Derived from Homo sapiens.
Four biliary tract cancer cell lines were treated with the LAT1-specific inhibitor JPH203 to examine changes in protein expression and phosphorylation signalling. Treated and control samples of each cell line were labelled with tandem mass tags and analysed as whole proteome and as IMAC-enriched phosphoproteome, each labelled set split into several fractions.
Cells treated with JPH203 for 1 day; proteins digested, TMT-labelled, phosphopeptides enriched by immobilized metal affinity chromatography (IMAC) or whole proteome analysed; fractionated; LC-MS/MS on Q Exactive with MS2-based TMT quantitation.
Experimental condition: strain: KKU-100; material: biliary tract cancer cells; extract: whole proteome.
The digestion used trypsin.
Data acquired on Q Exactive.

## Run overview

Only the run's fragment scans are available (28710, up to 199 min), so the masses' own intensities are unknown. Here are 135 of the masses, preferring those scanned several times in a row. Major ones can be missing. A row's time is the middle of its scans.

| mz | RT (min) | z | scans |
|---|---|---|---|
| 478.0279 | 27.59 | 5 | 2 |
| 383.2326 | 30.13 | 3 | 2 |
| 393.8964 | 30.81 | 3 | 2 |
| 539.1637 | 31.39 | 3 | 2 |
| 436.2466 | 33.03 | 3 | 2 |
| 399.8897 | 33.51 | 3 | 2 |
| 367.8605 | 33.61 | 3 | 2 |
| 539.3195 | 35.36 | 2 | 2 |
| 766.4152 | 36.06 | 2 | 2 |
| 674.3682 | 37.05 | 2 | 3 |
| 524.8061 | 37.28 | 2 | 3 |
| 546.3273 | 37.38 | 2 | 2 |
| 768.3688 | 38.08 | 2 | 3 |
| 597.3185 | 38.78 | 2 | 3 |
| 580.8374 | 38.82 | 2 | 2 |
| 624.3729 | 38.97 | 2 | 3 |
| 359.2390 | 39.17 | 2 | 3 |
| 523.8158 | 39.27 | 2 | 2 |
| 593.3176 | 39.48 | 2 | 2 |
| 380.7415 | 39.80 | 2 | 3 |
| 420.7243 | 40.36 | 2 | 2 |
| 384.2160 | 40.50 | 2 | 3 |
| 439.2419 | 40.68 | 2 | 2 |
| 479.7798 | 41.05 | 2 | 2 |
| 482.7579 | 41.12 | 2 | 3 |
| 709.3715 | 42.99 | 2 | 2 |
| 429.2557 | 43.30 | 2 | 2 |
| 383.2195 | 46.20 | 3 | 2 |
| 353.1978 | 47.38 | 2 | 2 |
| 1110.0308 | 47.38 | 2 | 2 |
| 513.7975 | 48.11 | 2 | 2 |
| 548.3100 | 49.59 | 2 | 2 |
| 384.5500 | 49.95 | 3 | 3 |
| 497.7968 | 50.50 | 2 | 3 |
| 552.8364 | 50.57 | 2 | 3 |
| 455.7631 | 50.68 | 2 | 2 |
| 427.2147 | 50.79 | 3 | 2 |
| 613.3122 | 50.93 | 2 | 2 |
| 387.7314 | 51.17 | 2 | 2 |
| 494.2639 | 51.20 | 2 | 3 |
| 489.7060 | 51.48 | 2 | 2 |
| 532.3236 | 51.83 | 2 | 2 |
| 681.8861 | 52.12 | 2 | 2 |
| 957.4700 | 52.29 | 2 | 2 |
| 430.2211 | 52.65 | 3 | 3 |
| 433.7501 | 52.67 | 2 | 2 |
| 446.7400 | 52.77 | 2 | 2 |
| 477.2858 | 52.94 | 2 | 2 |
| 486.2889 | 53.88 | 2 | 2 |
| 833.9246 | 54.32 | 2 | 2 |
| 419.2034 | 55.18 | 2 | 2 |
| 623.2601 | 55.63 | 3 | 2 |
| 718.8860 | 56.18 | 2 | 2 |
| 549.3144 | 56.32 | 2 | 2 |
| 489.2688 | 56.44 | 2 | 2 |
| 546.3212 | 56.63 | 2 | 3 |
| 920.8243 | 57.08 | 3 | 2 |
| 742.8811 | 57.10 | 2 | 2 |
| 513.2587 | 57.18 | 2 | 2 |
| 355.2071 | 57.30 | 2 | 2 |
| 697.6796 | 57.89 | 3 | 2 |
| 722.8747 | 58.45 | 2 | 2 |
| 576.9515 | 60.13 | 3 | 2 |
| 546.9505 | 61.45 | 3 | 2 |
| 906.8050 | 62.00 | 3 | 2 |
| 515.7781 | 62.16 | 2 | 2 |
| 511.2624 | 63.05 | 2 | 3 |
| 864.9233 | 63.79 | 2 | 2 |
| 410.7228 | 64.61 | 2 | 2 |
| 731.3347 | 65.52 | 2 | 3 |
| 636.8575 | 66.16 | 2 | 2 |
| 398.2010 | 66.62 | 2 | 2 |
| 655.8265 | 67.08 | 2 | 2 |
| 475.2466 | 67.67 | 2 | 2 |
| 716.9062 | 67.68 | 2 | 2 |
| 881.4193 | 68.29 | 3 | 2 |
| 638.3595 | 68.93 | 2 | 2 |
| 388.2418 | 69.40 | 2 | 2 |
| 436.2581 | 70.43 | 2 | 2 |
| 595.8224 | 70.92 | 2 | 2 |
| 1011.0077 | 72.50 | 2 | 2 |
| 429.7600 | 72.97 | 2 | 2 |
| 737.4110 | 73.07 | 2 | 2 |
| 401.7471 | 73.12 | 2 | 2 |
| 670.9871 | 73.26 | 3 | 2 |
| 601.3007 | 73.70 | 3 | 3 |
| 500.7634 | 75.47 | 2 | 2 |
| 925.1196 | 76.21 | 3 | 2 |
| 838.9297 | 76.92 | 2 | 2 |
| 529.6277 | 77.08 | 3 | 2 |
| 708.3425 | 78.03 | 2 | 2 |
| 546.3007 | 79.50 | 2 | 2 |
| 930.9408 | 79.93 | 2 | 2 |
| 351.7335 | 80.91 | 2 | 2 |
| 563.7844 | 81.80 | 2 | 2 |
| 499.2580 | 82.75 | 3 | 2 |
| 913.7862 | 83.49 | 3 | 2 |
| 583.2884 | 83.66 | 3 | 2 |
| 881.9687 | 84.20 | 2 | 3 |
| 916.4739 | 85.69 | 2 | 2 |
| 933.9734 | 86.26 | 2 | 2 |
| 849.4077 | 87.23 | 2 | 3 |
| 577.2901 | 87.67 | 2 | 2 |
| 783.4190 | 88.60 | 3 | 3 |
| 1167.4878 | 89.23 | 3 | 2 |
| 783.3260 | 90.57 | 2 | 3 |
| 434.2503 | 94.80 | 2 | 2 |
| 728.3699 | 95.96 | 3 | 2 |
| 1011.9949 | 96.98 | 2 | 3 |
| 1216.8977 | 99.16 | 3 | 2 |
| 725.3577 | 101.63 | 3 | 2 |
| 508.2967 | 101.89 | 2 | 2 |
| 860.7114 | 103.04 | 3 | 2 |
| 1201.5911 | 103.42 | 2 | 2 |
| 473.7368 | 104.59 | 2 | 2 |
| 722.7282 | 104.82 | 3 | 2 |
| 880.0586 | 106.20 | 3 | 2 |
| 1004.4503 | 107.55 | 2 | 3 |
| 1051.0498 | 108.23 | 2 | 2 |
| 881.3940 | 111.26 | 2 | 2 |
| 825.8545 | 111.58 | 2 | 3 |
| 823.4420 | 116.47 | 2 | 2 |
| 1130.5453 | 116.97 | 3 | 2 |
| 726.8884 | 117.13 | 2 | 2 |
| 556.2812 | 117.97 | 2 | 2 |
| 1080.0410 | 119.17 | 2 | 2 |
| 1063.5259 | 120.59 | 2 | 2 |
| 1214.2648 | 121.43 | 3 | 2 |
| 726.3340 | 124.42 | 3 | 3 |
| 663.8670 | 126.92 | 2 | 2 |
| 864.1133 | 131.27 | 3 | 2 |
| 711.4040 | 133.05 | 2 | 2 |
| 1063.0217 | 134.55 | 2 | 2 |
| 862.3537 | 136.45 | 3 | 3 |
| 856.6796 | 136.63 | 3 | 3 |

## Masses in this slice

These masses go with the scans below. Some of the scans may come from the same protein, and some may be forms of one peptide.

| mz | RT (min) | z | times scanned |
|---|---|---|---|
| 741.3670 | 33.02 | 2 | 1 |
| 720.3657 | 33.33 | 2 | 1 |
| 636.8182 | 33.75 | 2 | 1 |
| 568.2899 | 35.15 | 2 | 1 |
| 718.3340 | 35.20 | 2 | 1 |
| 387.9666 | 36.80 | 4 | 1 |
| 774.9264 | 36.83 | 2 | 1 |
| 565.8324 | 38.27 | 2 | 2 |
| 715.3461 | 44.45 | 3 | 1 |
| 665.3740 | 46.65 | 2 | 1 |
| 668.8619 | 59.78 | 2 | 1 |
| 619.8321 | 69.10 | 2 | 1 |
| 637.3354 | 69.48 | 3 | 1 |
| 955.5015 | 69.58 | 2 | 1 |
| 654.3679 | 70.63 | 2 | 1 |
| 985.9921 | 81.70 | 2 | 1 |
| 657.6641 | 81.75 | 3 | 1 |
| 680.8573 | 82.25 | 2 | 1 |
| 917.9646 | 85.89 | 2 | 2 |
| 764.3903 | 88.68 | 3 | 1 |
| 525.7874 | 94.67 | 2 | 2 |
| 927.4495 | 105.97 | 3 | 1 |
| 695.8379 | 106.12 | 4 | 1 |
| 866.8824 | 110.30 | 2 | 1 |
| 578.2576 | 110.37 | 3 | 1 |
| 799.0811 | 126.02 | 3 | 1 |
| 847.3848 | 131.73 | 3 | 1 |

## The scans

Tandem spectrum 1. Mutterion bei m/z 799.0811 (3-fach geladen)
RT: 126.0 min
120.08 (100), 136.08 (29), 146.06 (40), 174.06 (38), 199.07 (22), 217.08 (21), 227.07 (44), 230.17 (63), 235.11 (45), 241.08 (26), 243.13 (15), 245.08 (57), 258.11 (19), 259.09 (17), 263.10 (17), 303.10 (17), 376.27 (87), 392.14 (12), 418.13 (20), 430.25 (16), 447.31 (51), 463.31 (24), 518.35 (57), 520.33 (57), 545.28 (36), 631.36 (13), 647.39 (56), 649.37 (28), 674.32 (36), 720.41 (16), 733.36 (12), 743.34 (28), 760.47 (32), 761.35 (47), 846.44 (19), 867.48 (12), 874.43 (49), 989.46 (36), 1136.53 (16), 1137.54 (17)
Proposed sequence: (tmt)-EADESLN(deam)FEEQILEAAK(tmt)
Confidence in the match: firm
From: Talin-1 (TLN1, Q9Y490)
Marked peaks: 376.27 -> y1; 447.31 -> y2; 518.35 -> y3; 647.39 -> y4; 760.47 -> y5; 430.25 -> b2; 545.28 -> b3; 674.32 -> b4; 761.35 -> b5; 874.43 -> b6; 989.46 -> b7; 1136.53 -> b8; 743.34 -> b5-H2O; 733.36 -> a5; 846.44 -> a6; 199.07 -> internal-ES-H2O; 217.08 -> internal-ES; 227.07 -> internal-DE-H2O; 235.11 -> internal-N(deam)F-CO; 241.08 -> internal-EE-H2O; 243.13 -> internal-LE; 245.08 -> internal-DE; 258.11 -> internal-EQ; 259.09 -> internal-EE; 263.10 -> internal-N(deam)F; 392.14 -> internal-N(deam)FE; 120.08 -> imm(F); 230.17 -> tag ion; 1137.54 -> b8 13C

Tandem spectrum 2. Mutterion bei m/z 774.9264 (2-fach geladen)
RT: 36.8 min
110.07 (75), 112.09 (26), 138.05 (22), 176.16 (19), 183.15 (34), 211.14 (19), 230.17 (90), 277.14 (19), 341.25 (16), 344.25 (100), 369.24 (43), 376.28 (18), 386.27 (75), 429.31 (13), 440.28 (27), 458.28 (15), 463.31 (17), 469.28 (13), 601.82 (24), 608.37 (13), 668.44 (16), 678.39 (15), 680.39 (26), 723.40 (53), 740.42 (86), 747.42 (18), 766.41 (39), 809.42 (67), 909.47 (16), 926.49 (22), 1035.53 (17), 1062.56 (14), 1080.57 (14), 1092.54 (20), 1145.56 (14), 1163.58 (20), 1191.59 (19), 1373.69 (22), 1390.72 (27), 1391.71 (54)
Proposed sequence: (tmt)-RAPADEGHRPLT
Confidence in the match: good
From: Small integral membrane protein 13 (SMIM13, P0DJ93)
Marked peaks: 680.39 -> y6; 809.42 -> y7; 1092.54 -> y10; 1163.58 -> y11; 386.27 -> b1; 740.42 -> b5; 926.49 -> b7; 469.28 -> y4-NH3; 1145.56 -> y11-H2O; 440.28 -> b2-NH3; 608.37 -> b4-NH3; 723.40 -> b5-NH3; 909.47 -> b7-NH3; 601.82 -> b9-NH3^2; 429.31 -> a2; 766.41 -> precursor-NH3^2; 183.15 -> internal-PL-CO; 211.14 -> internal-PL; 110.07 -> imm(H); 112.09 -> imm(R-NH3); 230.17 -> tag ion

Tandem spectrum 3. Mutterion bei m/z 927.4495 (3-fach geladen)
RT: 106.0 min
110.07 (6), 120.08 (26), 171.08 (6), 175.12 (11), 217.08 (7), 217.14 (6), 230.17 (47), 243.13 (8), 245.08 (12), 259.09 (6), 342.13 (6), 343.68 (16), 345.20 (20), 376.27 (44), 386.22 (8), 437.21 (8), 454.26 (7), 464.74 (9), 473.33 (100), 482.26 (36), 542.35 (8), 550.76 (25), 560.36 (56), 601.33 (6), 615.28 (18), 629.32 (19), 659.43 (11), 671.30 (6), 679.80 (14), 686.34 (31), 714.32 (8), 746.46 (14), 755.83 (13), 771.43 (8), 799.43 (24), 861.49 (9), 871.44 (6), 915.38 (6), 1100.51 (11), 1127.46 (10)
Proposed sequence: (tmt)-DHFGLEGDEESTMLEDSVSPK(tmt)
Confidence in the match: firm
From: Talin-1 (TLN1, Q9Y490)
Marked peaks: 376.27 -> y1; 473.33 -> y2; 560.36 -> y3; 659.43 -> y4; 746.46 -> y5; 861.49 -> y6; 345.20 -> b1; 482.26 -> b2; 629.32 -> b3; 686.34 -> b4; 343.68 -> b4^2; 799.43 -> b5; 464.74 -> b6^2; 1100.51 -> b8; 550.76 -> b8^2; 615.28 -> b9^2; 679.80 -> b10^2; 542.35 -> y3-H2O; 714.32 -> b11-H2O^2; 454.26 -> a2; 601.33 -> a3; 771.43 -> a5; 217.08 -> internal-ES; 243.13 -> internal-LE; 245.08 -> internal-DE; 259.09 -> internal-EE; 110.07 -> imm(H); 120.08 -> imm(F); 230.17 -> tag ion

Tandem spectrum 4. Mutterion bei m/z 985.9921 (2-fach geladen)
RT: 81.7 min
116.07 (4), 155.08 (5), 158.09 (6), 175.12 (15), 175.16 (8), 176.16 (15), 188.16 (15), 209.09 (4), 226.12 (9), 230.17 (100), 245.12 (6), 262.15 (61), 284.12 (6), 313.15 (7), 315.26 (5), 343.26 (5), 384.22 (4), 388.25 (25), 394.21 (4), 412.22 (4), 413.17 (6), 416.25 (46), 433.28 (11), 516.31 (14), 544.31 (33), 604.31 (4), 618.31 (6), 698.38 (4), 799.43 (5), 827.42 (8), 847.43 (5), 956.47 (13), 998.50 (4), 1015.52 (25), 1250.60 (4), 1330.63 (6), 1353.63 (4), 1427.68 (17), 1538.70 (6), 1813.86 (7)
Proposed sequence: (tmt)-WQPGEEPAGSVVQDSR
Confidence in the match: firm
From: Ubiquitin carboxyl-terminal hydrolase isozyme L5 (UCHL5, Q9Y5K5)
Marked peaks: 175.12 -> y1; 262.15 -> y2; 604.31 -> y5; 847.43 -> y8; 1015.52 -> y10; 1330.63 -> y13; 1427.68 -> y14; 416.25 -> b1; 544.31 -> b2; 698.38 -> b4; 827.42 -> b5; 956.47 -> b6; 158.09 -> y1-NH3; 245.12 -> y2-NH3; 998.50 -> y10-NH3; 1538.70 -> y15-NH3; 1250.60 -> b10-H2O; 388.25 -> a1; 516.31 -> a2; 799.43 -> a5; 155.08 -> internal-PG; 226.12 -> internal-QP; 284.12 -> internal-PGE; 313.15 -> internal-PAGS; 412.22 -> internal-PAGSV; 413.17 -> internal-PGEE; 230.17 -> tag ion

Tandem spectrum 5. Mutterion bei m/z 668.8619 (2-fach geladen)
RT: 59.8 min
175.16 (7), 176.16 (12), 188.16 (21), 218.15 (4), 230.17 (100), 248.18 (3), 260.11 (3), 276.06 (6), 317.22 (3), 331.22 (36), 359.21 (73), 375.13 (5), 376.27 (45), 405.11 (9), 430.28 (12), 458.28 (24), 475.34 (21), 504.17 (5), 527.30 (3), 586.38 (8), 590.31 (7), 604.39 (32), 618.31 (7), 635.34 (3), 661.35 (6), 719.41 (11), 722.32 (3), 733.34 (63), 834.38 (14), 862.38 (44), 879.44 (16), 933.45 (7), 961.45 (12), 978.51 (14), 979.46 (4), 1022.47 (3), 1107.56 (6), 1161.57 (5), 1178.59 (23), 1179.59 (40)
Proposed sequence: (tmt)-EVC(cam)DEVK(tmt)
Confidence in the match: firm
From: Serine hydroxymethyltransferase, mitochondrial (SHMT2, P34897)
Marked peaks: 376.27 -> y1; 475.34 -> y2; 604.39 -> y3; 719.41 -> y4; 879.44 -> y5; 978.51 -> y6; 359.21 -> b1; 458.28 -> b2; 618.31 -> b3; 733.34 -> b4; 862.38 -> b5; 961.45 -> b6; 586.38 -> y3-H2O; 331.22 -> a1; 430.28 -> a2; 590.31 -> a3; 834.38 -> a5; 933.45 -> a6; 260.11 -> internal-VC(cam); 276.06 -> internal-C(cam)D; 375.13 -> internal-VC(cam)D; 405.11 -> internal-C(cam)DE; 504.17 -> internal-VC(cam)DE; 230.17 -> tag ion

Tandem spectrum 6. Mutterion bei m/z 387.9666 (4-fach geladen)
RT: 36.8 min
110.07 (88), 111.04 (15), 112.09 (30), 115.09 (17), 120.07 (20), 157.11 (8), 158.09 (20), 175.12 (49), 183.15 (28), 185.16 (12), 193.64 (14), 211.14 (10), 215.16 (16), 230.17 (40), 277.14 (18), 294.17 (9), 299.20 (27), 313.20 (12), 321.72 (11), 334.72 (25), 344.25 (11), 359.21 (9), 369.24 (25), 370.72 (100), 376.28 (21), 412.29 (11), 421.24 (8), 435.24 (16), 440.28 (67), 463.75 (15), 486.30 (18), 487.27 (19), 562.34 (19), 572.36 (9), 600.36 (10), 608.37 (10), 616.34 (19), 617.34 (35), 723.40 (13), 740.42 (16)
Proposed sequence: (tmt)-RAPADEGHRPLT
Confidence in the match: firm
From: Small integral membrane protein 13 (SMIM13, P0DJ93)
Marked peaks: 120.07 -> y1; 486.30 -> y4; 193.64 -> b1^2; 313.20 -> b4^2; 740.42 -> b5; 370.72 -> b5^2; 435.24 -> b6^2; 463.75 -> b7^2; 440.28 -> b2-NH3; 608.37 -> b4-NH3; 723.40 -> b5-NH3; 183.15 -> internal-PL-CO; 211.14 -> internal-PL; 294.17 -> internal-HR; 110.07 -> imm(H); 112.09 -> imm(R-NH3); 230.17 -> tag ion

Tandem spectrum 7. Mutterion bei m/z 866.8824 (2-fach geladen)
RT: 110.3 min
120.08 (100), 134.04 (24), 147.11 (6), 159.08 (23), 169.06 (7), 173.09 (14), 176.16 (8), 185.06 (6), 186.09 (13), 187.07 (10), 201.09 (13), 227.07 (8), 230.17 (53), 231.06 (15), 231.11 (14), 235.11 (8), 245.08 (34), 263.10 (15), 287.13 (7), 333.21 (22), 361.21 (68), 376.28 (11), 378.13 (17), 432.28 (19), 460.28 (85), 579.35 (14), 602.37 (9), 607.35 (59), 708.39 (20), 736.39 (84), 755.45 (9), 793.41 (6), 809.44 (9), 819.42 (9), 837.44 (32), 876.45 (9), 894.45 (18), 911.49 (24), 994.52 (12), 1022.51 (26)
Proposed sequence: (tmt)-MVFETGQFDDAED
Confidence in the match: firm
From: Coordinator of PRMT5 and differentiation stimulator (COPRS, Q9NQ92)
Marked peaks: 134.04 -> y1; 361.21 -> b1; 460.28 -> b2; 607.35 -> b3; 736.39 -> b4; 837.44 -> b5; 894.45 -> b6; 1022.51 -> b7; 245.08 -> y2-H2O; 819.42 -> b5-H2O; 876.45 -> b6-H2O; 333.21 -> a1; 432.28 -> a2; 579.35 -> a3; 708.39 -> a4; 809.44 -> a5; 994.52 -> a7; 159.08 -> internal-TG; 173.09 -> internal-AE-CO; 186.09 -> internal-GQ; 187.07 -> internal-DA; 201.09 -> internal-AE; 231.06 -> internal-DD; 235.11 -> internal-FD-CO; 263.10 -> internal-FD; 287.13 -> internal-TGQ; 378.13 -> internal-FDD; 120.08 -> imm(F); 230.17 -> tag ion

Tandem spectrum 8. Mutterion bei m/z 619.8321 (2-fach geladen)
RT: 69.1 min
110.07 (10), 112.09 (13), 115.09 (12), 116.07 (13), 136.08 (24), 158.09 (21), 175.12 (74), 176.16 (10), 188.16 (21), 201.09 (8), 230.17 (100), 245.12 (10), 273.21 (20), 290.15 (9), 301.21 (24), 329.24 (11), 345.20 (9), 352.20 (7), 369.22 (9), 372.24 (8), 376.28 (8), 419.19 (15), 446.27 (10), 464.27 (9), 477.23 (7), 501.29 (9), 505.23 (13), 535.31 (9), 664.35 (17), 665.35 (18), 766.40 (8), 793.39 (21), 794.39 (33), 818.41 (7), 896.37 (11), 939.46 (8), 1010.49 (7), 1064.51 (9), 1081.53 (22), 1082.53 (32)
Proposed sequence: (tmt)-AYAEELASR
Confidence in the match: firm
From: Inactive hydroxysteroid dehydrogenase-like protein 1 (HSDL1, Q3SXM5)
Marked peaks: 175.12 -> y1; 446.27 -> y4; 301.21 -> b1; 464.27 -> b2; 535.31 -> b3; 664.35 -> b4; 793.39 -> b5; 158.09 -> y1-NH3; 245.12 -> y2-NH3; 273.21 -> a1; 112.09 -> imm(R-NH3); 136.08 -> imm(Y); 230.17 -> tag ion

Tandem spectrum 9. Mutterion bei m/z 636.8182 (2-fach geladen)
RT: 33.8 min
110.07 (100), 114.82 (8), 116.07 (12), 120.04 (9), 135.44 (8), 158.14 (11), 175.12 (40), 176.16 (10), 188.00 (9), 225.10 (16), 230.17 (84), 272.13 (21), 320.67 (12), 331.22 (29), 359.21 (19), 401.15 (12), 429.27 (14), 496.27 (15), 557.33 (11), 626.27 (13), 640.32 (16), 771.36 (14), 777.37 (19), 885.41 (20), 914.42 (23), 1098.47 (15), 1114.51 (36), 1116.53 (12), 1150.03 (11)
Proposed sequence: (tmt)-EHSGMNVNR
Confidence in the match: firm
From: RNA-binding protein 6 (RBM6, P78332)
Marked peaks: 175.12 -> y1; 777.37 -> y7; 914.42 -> y8; 359.21 -> b1; 496.27 -> b2; 640.32 -> b4; 320.67 -> b4^2; 771.36 -> b5; 885.41 -> b6; 272.13 -> y2-NH3; 331.22 -> a1; 225.10 -> internal-HS; 110.07 -> imm(H); 230.17 -> tag ion

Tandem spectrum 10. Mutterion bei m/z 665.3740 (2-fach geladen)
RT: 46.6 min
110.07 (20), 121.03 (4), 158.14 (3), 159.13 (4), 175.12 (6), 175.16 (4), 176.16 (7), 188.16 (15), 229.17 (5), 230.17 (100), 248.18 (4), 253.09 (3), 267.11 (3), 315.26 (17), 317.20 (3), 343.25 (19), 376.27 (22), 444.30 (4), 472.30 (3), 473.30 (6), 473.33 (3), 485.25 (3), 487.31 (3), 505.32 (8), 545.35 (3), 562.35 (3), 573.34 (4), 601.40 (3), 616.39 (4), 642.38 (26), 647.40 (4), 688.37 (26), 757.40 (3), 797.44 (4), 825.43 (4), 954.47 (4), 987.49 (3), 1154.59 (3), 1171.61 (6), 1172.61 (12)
Proposed sequence: (tmt)-ITEDHEK(tmt)
Confidence in the match: firm
From: Ribosome production factor 2 homolog (RPF2, Q9H7B2)
Marked peaks: 376.27 -> y1; 505.32 -> y2; 642.38 -> y3; 757.40 -> y4; 987.49 -> y6; 343.25 -> b1; 444.30 -> b2; 573.34 -> b3; 688.37 -> b4; 825.43 -> b5; 954.47 -> b6; 487.31 -> y2-H2O; 315.26 -> a1; 545.35 -> a3; 797.44 -> a5; 253.09 -> internal-DH; 267.11 -> internal-HE; 110.07 -> imm(H); 230.17 -> tag ion

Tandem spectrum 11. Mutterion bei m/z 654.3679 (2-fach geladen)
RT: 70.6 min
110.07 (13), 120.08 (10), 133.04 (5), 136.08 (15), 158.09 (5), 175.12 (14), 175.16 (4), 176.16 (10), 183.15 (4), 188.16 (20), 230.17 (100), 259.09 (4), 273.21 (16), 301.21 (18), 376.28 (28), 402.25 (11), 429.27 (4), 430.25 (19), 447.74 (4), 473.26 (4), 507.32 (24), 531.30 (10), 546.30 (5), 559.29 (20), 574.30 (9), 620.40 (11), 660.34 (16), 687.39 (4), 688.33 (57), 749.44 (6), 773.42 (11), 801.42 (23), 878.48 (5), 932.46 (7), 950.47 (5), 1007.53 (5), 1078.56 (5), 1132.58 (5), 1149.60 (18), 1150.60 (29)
Proposed sequence: (tmt)-AEEEIMK(tmt)
Confidence in the match: firm
From: Insulin-like growth factor 2 mRNA-binding protein 3 (IGF2BP3, O00425)
Marked peaks: 376.28 -> y1; 507.32 -> y2; 620.40 -> y3; 749.44 -> y4; 878.48 -> y5; 1007.53 -> y6; 301.21 -> b1; 430.25 -> b2; 559.29 -> b3; 688.33 -> b4; 801.42 -> b5; 932.46 -> b6; 273.21 -> a1; 402.25 -> a2; 531.30 -> a3; 660.34 -> a4; 773.42 -> a5; 259.09 -> internal-EE; 230.17 -> tag ion

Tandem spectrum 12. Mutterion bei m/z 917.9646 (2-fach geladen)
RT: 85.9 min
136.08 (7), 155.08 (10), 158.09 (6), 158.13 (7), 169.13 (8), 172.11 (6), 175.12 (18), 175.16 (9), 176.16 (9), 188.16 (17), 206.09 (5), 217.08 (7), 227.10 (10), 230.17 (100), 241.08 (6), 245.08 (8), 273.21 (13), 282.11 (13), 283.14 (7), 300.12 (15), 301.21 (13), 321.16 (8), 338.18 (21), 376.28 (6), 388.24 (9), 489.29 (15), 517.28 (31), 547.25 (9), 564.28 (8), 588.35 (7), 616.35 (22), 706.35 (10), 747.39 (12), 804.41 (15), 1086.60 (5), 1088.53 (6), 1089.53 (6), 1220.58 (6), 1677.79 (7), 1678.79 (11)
Proposed sequence: (tmt)-ASEVMGPVEAAPEYR
Confidence in the match: firm
From: U4/U6 small nuclear ribonucleoprotein Prp31 (PRPF31, Q8WWY3)
Marked peaks: 175.12 -> y1; 338.18 -> y2; 564.28 -> y4; 706.35 -> y6; 1088.53 -> y10; 301.21 -> b1; 388.24 -> b2; 517.28 -> b3; 616.35 -> b4; 747.39 -> b5; 804.41 -> b6; 158.09 -> y1-NH3; 321.16 -> y2-NH3; 547.25 -> y4-NH3; 273.21 -> a1; 489.29 -> a3; 588.35 -> a4; 155.08 -> internal-GP; 217.08 -> internal-SE; 227.10 -> internal-PE; 136.08 -> imm(Y); 230.17 -> tag ion; 1089.53 -> y10 13C

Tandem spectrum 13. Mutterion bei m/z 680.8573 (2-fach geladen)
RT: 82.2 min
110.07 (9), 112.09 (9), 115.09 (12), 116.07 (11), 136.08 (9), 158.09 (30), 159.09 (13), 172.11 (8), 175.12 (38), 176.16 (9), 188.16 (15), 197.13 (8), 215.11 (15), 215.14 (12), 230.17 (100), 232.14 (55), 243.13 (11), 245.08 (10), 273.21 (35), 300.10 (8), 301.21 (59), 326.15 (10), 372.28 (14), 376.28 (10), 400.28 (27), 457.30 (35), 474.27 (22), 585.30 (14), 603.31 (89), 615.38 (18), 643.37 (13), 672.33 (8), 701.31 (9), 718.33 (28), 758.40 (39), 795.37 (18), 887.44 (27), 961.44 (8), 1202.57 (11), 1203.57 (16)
Proposed sequence: (tmt)-AVGWN(deam)ELEGR
Confidence in the match: firm
From: Pterin-4-alpha-carbinolamine dehydratase (PCBD1, P61457)
Marked peaks: 175.12 -> y1; 232.14 -> y2; 474.27 -> y4; 603.31 -> y5; 718.33 -> y6; 961.44 -> y8; 301.21 -> b1; 400.28 -> b2; 457.30 -> b3; 643.37 -> b4; 758.40 -> b5; 887.44 -> b6; 158.09 -> y1-NH3; 215.11 -> y2-NH3; 585.30 -> y5-H2O; 701.31 -> y6-NH3; 273.21 -> a1; 372.28 -> a2; 615.38 -> a4; 215.14 -> internal-EL-CO; 243.13 -> internal-EL; 245.08 -> internal-N(deam)E; 112.09 -> imm(R-NH3); 159.09 -> imm(W); 230.17 -> tag ion

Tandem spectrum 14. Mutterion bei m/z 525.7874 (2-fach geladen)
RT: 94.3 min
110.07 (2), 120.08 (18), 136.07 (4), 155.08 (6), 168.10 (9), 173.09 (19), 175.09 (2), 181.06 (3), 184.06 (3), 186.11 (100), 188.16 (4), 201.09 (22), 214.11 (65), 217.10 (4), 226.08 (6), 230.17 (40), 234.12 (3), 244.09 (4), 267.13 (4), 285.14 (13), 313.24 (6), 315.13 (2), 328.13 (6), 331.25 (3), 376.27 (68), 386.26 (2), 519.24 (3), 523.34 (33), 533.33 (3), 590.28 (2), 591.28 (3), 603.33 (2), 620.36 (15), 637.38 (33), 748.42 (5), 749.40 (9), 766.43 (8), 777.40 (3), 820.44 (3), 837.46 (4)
Proposed sequence: no peptide assigned

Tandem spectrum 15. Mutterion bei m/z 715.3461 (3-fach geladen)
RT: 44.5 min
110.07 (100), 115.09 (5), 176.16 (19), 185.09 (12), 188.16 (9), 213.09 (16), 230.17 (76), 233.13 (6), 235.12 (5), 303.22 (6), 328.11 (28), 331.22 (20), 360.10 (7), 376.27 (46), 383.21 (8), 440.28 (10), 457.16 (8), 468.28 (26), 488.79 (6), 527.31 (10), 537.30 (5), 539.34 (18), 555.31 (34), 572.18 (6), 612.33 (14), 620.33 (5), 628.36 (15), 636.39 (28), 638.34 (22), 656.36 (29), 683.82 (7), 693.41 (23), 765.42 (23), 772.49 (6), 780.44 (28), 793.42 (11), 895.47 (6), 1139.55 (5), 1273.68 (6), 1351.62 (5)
Proposed sequence: (tmt)-THSTHPDDEDSGPYK(tmt)
Confidence in the match: firm
From: DNA-directed RNA polymerase II subunit RPB1 (POLR2A, P24928)
Marked peaks: 376.27 -> y1; 539.34 -> y2; 636.39 -> y3; 693.41 -> y4; 780.44 -> y5; 895.47 -> y6; 1139.55 -> y8; 1351.62 -> y10; 331.22 -> b1; 468.28 -> b2; 555.31 -> b3; 656.36 -> b4; 793.42 -> b5; 537.30 -> b3-H2O; 638.34 -> b4-H2O; 303.22 -> a1; 440.28 -> a2; 527.31 -> a3; 628.36 -> a4; 765.42 -> a5; 185.09 -> internal-PD-CO; 213.09 -> internal-PD; 235.12 -> internal-HP; 328.11 -> internal-PDD; 360.10 -> internal-DDE; 457.16 -> internal-PDDE; 572.18 -> internal-PDDED; 110.07 -> imm(H); 230.17 -> tag ion

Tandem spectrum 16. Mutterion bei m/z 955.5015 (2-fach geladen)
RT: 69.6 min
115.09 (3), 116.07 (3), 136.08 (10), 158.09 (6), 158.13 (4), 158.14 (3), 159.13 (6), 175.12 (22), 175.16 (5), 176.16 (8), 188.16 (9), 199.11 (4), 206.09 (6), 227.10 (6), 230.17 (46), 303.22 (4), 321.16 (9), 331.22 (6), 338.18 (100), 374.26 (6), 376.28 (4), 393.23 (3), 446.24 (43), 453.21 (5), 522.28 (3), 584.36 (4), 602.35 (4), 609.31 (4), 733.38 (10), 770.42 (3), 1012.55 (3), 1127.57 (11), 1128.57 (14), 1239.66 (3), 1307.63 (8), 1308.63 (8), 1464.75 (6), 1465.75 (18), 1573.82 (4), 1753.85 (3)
Proposed sequence: (tmt)-TDPEK(tmt)GEIEDYR
Confidence in the match: good
From: Polyribonucleotide nucleotidyltransferase 1, mitochondrial (PNPT1, Q8TCS8)
Marked peaks: 175.12 -> y1; 338.18 -> y2; 453.21 -> y3; 1464.75 -> y10; 331.22 -> b1; 446.24 -> b2; 158.09 -> y1-NH3; 321.16 -> y2-NH3; 303.22 -> a1; 199.11 -> internal-PE-CO; 227.10 -> internal-PE; 584.36 -> internal-PEK(tmt); 770.42 -> internal-PEK(tmt)GE; 136.08 -> imm(Y); 230.17 -> tag ion

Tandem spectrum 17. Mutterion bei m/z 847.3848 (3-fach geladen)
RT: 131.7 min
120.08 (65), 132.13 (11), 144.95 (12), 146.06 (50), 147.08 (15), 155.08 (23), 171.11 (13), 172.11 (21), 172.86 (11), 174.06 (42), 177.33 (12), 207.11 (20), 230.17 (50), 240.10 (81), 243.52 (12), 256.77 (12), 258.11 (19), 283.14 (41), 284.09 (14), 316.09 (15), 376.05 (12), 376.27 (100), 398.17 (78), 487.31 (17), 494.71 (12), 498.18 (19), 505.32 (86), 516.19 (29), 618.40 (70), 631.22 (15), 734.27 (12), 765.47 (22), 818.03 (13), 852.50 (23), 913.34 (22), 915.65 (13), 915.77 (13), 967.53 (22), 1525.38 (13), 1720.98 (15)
Proposed sequence: (ac)-MEQPGQDPTSDDVMDSFLEK(tmt)
Confidence in the match: good
From: Tetratricopeptide repeat protein 4 (TTC4, O95801)
Marked peaks: 376.27 -> y1; 505.32 -> y2; 618.40 -> y3; 765.47 -> y4; 852.50 -> y5; 967.53 -> y6; 174.06 -> b1; 487.31 -> y2-H2O; 146.06 -> a1; 155.08 -> internal-PG; 240.10 -> internal-EQ-H2O; 258.11 -> internal-EQ; 283.14 -> internal-QPG; 398.17 -> internal-PGQD; 516.19 -> internal-PTSDD; 120.08 -> imm(F); 230.17 -> tag ion

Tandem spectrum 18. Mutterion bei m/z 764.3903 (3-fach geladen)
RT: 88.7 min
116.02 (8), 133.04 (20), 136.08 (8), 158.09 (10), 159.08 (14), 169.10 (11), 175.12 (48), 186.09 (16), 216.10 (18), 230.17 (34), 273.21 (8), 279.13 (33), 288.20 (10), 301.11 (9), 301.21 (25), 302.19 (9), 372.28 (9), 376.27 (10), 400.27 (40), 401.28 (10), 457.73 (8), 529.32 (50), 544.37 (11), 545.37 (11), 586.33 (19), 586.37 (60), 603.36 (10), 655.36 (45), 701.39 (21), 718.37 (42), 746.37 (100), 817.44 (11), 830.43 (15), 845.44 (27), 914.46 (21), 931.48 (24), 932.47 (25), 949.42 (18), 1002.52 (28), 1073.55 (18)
Proposed sequence: (tmt)-AVEGC(cam)VSASQAATEDGQLLR
Confidence in the match: firm
From: Talin-1 (TLN1, Q9Y490)
Marked peaks: 175.12 -> y1; 288.20 -> y2; 401.28 -> y3; 701.39 -> y6; 830.43 -> y7; 931.48 -> y8; 1002.52 -> y9; 1073.55 -> y10; 301.21 -> b1; 400.27 -> b2; 529.32 -> b3; 586.33 -> b4; 746.37 -> b5; 845.44 -> b6; 932.47 -> b7; 158.09 -> y1-NH3; 457.73 -> y8-NH3^2; 914.46 -> b7-H2O; 273.21 -> a1; 372.28 -> a2; 718.37 -> a5; 817.44 -> a6; 159.08 -> internal-SA; 186.09 -> internal-GQ; 216.10 -> internal-SQ; 301.11 -> internal-DGQ; 133.04 -> imm(C(cam)); 230.17 -> tag ion

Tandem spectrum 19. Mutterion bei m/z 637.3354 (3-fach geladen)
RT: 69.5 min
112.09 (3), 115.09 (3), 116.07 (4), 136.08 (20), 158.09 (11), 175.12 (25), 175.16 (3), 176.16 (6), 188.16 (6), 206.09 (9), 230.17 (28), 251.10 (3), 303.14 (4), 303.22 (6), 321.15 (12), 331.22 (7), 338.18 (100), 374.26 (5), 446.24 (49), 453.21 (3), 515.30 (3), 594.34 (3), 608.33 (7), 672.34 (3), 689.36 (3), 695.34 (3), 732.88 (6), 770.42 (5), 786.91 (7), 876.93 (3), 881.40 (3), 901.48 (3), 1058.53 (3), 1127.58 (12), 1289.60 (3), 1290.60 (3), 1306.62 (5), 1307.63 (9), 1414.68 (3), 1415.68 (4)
Same neutral mass as scan 16, at another charge and at about the same time. The peaks in common include that scan's b1, b2, y1, y2 and y3.
Proposed sequence: (tmt)-TDPEK(tmt)GEIEDYR
Confidence in the match: firm
From: Polyribonucleotide nucleotidyltransferase 1, mitochondrial (PNPT1, Q8TCS8)
Marked peaks: 175.12 -> y1; 338.18 -> y2; 453.21 -> y3; 695.34 -> y5; 881.40 -> y7; 732.88 -> y10^2; 331.22 -> b1; 446.24 -> b2; 672.34 -> b4; 515.30 -> b5^2; 608.33 -> b7^2; 786.91 -> b10^2; 158.09 -> y1-NH3; 321.15 -> y2-NH3; 303.22 -> a1; 770.42 -> internal-PEK(tmt)GE; 112.09 -> imm(R-NH3); 136.08 -> imm(Y); 230.17 -> tag ion

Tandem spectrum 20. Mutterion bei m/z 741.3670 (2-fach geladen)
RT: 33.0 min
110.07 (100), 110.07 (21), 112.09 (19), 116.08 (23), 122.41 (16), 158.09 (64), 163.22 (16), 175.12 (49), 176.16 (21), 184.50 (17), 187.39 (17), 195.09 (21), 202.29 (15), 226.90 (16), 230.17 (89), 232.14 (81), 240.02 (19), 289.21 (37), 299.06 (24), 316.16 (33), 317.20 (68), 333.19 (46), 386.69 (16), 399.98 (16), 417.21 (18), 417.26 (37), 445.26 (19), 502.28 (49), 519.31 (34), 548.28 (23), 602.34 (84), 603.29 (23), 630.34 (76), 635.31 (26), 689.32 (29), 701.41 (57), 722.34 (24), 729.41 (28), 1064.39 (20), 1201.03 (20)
Proposed sequence: none found

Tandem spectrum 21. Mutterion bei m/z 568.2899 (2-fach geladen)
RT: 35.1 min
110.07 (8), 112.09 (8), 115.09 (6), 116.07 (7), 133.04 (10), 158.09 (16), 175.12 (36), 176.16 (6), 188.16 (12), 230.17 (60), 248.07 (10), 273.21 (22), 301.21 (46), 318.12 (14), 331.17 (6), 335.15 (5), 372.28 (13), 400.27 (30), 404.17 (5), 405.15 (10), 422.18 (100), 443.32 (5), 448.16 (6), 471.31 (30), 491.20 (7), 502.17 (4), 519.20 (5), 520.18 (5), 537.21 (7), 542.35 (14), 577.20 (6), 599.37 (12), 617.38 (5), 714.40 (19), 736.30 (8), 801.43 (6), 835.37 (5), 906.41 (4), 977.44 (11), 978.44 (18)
Proposed sequence: (tmt)-AVAAGN(deam)SC(cam)R
Confidence in the match: firm
From: Talin-1 (TLN1, Q9Y490) (or a close relative)
Marked peaks: 175.12 -> y1; 335.15 -> y2; 422.18 -> y3; 537.21 -> y4; 736.30 -> y7; 835.37 -> y8; 301.21 -> b1; 400.27 -> b2; 471.31 -> b3; 542.35 -> b4; 599.37 -> b5; 714.40 -> b6; 801.43 -> b7; 158.09 -> y1-NH3; 318.12 -> y2-NH3; 404.17 -> y3-H2O; 405.15 -> y3-NH3; 519.20 -> y4-H2O; 520.18 -> y4-NH3; 577.20 -> y5-NH3; 273.21 -> a1; 372.28 -> a2; 443.32 -> a3; 248.07 -> internal-SC(cam); 112.09 -> imm(R-NH3); 133.04 -> imm(C(cam)); 230.17 -> tag ion

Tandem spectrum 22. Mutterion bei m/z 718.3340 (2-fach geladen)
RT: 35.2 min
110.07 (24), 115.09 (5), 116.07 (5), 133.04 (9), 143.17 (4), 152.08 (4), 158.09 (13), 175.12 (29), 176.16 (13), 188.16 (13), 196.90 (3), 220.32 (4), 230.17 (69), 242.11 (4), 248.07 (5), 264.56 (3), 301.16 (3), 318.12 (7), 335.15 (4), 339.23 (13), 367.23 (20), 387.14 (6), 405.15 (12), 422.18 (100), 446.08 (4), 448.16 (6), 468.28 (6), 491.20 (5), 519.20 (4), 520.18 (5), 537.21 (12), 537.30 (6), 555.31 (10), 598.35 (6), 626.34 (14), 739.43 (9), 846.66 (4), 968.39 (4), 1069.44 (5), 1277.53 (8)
Proposed sequence: (tmt)-HTSALC(cam)N(deam)SC(cam)R
Confidence in the match: firm
From: Talin-1 (TLN1, Q9Y490)
Marked peaks: 175.12 -> y1; 335.15 -> y2; 422.18 -> y3; 537.21 -> y4; 968.39 -> y8; 1069.44 -> y9; 367.23 -> b1; 468.28 -> b2; 555.31 -> b3; 626.34 -> b4; 739.43 -> b5; 158.09 -> y1-NH3; 318.12 -> y2-NH3; 405.15 -> y3-NH3; 519.20 -> y4-H2O; 520.18 -> y4-NH3; 537.30 -> b3-H2O; 339.23 -> a1; 598.35 -> a4; 248.07 -> internal-SC(cam); 110.07 -> imm(H); 133.04 -> imm(C(cam)); 230.17 -> tag ion

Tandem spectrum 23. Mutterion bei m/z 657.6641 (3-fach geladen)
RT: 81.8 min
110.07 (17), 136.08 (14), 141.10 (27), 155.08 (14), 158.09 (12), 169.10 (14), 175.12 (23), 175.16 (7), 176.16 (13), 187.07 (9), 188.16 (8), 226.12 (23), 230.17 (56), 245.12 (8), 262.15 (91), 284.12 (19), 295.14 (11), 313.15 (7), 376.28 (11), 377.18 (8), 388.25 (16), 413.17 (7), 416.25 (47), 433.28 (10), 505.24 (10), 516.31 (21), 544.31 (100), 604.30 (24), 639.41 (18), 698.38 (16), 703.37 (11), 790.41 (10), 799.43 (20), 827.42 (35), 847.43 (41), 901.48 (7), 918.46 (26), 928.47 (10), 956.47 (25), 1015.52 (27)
Same neutral mass as scan 4, in a different charge state and at about the same time. The peaks in common include scan 4's b4, b5, b6, y1, y2, y5, y8 and y10.
Proposed sequence: (tmt)-WQPGEEPAGSVVQDSR
Confidence in the match: firm
From: Ubiquitin carboxyl-terminal hydrolase isozyme L5 (UCHL5, Q9Y5K5)
Marked peaks: 175.12 -> y1; 262.15 -> y2; 377.18 -> y3; 505.24 -> y4; 604.30 -> y5; 703.37 -> y6; 790.41 -> y7; 847.43 -> y8; 918.46 -> y9; 1015.52 -> y10; 416.25 -> b1; 544.31 -> b2; 698.38 -> b4; 827.42 -> b5; 956.47 -> b6; 158.09 -> y1-NH3; 245.12 -> y2-NH3; 388.25 -> a1; 516.31 -> a2; 799.43 -> a5; 928.47 -> a6; 141.10 -> internal-PA-CO; 155.08 -> internal-PG; 169.10 -> internal-PA; 187.07 -> internal-GE; 226.12 -> internal-QP; 284.12 -> internal-PGE; 313.15 -> internal-PAGS; 413.17 -> internal-PGEE; 230.17 -> tag ion

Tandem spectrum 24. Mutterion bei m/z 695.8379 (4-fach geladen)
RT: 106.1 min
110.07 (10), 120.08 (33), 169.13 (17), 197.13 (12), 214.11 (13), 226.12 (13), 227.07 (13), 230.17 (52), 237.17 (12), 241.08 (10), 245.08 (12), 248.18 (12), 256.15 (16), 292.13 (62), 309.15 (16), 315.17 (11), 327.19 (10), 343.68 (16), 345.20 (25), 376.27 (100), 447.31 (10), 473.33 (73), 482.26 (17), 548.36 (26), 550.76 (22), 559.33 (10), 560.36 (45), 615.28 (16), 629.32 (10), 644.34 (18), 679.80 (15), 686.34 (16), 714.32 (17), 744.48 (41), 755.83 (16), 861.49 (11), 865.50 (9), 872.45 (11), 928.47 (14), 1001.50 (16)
Same neutral mass as scan 3, at another charge and at about the same time. Recurring here: scan 3's b4^2, b8^2, b9^2, b10^2, y1, y2, y3 and y6.
Proposed sequence: (tmt)-DHFGLEGDEESTMLEDSVSPK(tmt)
Confidence in the match: firm
From: Talin-1 (TLN1, Q9Y490)
Marked peaks: 376.27 -> y1; 473.33 -> y2; 237.17 -> y2^2; 560.36 -> y3; 861.49 -> y6; 345.20 -> b1; 482.26 -> b2; 629.32 -> b3; 315.17 -> b3^2; 686.34 -> b4; 343.68 -> b4^2; 928.47 -> b6; 550.76 -> b8^2; 615.28 -> b9^2; 679.80 -> b10^2; 714.32 -> b11-H2O^2; 227.07 -> internal-DE-H2O; 245.08 -> internal-DE; 110.07 -> imm(H); 120.08 -> imm(F); 230.17 -> tag ion

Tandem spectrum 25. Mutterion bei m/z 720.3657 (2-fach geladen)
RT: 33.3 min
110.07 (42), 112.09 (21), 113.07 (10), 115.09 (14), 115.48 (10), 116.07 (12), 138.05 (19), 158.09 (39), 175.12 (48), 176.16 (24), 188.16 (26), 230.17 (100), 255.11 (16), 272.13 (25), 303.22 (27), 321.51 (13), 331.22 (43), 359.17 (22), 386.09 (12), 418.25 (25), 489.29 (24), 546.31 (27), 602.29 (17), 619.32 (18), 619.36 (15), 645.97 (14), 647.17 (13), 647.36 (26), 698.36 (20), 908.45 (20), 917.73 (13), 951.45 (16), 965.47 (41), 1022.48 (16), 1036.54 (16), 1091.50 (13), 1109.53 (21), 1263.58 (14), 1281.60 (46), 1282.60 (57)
Proposed sequence: (tmt)-TSAGTSSSGVSNR
Confidence in the match: firm
From: Histone-lysine N-methyltransferase 2A (KMT2A, Q03164)
Marked peaks: 175.12 -> y1; 619.32 -> y6; 951.45 -> y10; 1022.48 -> y11; 1109.53 -> y12; 331.22 -> b1; 418.25 -> b2; 489.29 -> b3; 546.31 -> b4; 647.36 -> b5; 908.45 -> b8; 965.47 -> b9; 158.09 -> y1-NH3; 272.13 -> y2-NH3; 359.17 -> y3-NH3; 602.29 -> y6-NH3; 1091.50 -> y12-H2O; 303.22 -> a1; 619.36 -> a5; 112.09 -> imm(R-NH3); 230.17 -> tag ion

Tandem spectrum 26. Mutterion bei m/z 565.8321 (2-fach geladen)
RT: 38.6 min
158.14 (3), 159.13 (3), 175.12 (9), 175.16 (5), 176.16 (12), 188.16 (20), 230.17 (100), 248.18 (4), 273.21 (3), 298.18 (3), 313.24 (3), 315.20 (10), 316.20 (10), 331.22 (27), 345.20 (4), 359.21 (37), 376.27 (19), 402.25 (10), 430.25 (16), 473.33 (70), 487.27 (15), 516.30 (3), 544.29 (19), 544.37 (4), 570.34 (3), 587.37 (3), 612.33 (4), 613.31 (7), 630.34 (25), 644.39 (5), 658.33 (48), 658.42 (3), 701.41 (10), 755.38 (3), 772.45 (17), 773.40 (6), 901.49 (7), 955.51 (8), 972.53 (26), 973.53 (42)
Proposed sequence: (tmt)-EAGGNPK(tmt)
Confidence in the match: firm
From: Talin-1 (TLN1, Q9Y490)
Marked peaks: 376.27 -> y1; 473.33 -> y2; 587.37 -> y3; 644.39 -> y4; 701.41 -> y5; 772.45 -> y6; 359.21 -> b1; 430.25 -> b2; 487.27 -> b3; 544.29 -> b4; 658.33 -> b5; 755.38 -> b6; 570.34 -> y3-NH3; 331.22 -> a1; 402.25 -> a2; 516.30 -> a4; 630.34 -> a5; 230.17 -> tag ion

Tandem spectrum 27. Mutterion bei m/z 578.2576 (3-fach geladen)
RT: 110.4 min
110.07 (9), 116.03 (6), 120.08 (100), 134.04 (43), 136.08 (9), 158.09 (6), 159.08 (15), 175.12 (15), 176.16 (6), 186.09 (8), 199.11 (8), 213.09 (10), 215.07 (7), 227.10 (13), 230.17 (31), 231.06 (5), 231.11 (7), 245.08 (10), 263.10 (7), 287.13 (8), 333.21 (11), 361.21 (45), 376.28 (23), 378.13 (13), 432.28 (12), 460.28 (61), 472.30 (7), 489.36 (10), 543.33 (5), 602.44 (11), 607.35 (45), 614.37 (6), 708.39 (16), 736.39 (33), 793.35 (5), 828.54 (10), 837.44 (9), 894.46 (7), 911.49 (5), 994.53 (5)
Same neutral mass as scan 7, at another charge and at about the same time. Recurring here: that scan's b1, b2, b3, b4, b5, b6 and y1.
Proposed sequence: (tmt)-MVFETGQFDDAED
Confidence in the match: firm
From: Coordinator of PRMT5 and differentiation stimulator (COPRS, Q9NQ92)
Marked peaks: 134.04 -> y1; 361.21 -> b1; 460.28 -> b2; 607.35 -> b3; 736.39 -> b4; 837.44 -> b5; 894.46 -> b6; 116.03 -> y1-H2O; 245.08 -> y2-H2O; 333.21 -> a1; 432.28 -> a2; 708.39 -> a4; 158.09 -> internal-GQ-CO; 159.08 -> internal-TG; 186.09 -> internal-GQ; 231.06 -> internal-DD; 263.10 -> internal-FD; 287.13 -> internal-TGQ; 378.13 -> internal-FDD; 120.08 -> imm(F); 230.17 -> tag ion

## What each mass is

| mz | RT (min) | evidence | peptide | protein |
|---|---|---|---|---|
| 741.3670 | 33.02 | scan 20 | no label | - |
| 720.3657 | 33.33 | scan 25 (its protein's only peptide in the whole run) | (tmt)-TSAGTSSSGVSNR | KMT2A (rests on one peptide) |
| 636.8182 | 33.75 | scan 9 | (tmt)-EHSGMNVNR | RBM6 |
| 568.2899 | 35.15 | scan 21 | (tmt)-AVAAGN(deam)SC(cam)R | TLN1 (or a close relative) |
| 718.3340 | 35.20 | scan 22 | (tmt)-HTSALC(cam)N(deam)SC(cam)R | TLN1 |
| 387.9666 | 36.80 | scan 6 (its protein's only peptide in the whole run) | (tmt)-RAPADEGHRPLT | SMIM13 (rests on one peptide) |
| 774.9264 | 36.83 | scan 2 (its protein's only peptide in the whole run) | (tmt)-RAPADEGHRPLT | SMIM13 (rests on one peptide) |
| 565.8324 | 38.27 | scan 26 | (tmt)-EAGGNPK(tmt) | TLN1 |
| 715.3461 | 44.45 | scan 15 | (tmt)-THSTHPDDEDSGPYK(tmt) | POLR2A |
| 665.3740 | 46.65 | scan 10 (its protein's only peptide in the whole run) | (tmt)-ITEDHEK(tmt) | RPF2 (rests on one peptide) |
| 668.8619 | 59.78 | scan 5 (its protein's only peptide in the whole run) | (tmt)-EVC(cam)DEVK(tmt) | SHMT2 (rests on one peptide) |
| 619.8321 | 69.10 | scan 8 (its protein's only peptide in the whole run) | (tmt)-AYAEELASR | HSDL1 (rests on one peptide) |
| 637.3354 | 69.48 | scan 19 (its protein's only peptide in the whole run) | (tmt)-TDPEK(tmt)GEIEDYR | PNPT1 (rests on one peptide) |
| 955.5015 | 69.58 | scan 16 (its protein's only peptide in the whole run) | (tmt)-TDPEK(tmt)GEIEDYR | PNPT1 (rests on one peptide) |
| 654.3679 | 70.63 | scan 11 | (tmt)-AEEEIMK(tmt) | IGF2BP3 |
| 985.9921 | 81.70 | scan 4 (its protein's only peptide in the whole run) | (tmt)-WQPGEEPAGSVVQDSR | UCHL5 (rests on one peptide) |
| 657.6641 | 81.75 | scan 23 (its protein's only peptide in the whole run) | (tmt)-WQPGEEPAGSVVQDSR | UCHL5 (rests on one peptide) |
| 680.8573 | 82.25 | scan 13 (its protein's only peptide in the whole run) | (tmt)-AVGWN(deam)ELEGR | PCBD1 (rests on one peptide) |
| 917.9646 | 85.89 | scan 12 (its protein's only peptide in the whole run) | (tmt)-ASEVMGPVEAAPEYR | PRPF31 (rests on one peptide) |
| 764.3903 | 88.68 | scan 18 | (tmt)-AVEGC(cam)VSASQAATEDGQLLR | TLN1 |
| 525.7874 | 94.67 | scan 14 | no label | - |
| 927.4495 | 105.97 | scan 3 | (tmt)-DHFGLEGDEESTMLEDSVSPK(tmt) | TLN1 |
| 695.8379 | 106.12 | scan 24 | (tmt)-DHFGLEGDEESTMLEDSVSPK(tmt) | TLN1 |
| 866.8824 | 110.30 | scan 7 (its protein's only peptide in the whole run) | (tmt)-MVFETGQFDDAED | COPRS (rests on one peptide) |
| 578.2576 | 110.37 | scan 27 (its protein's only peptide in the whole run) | (tmt)-MVFETGQFDDAED | COPRS (rests on one peptide) |
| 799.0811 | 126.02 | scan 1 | (tmt)-EADESLN(deam)FEEQILEAAK(tmt) | TLN1 |
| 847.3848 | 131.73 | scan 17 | (ac)-MEQPGQDPTSDDVMDSFLEK(tmt) | TTC4 |

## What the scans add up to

- Scans 1, 3, 18, 21, 22, 24 and 26: 6 peptides of Talin-1 (TLN1, Q9Y490). These scans cover residues 407-427, 746-765, 1501-1510, 1781-1787, 2189-2197 and 2334-2350 of its 2541 residues. 1 of the peptides could also come from a close relative.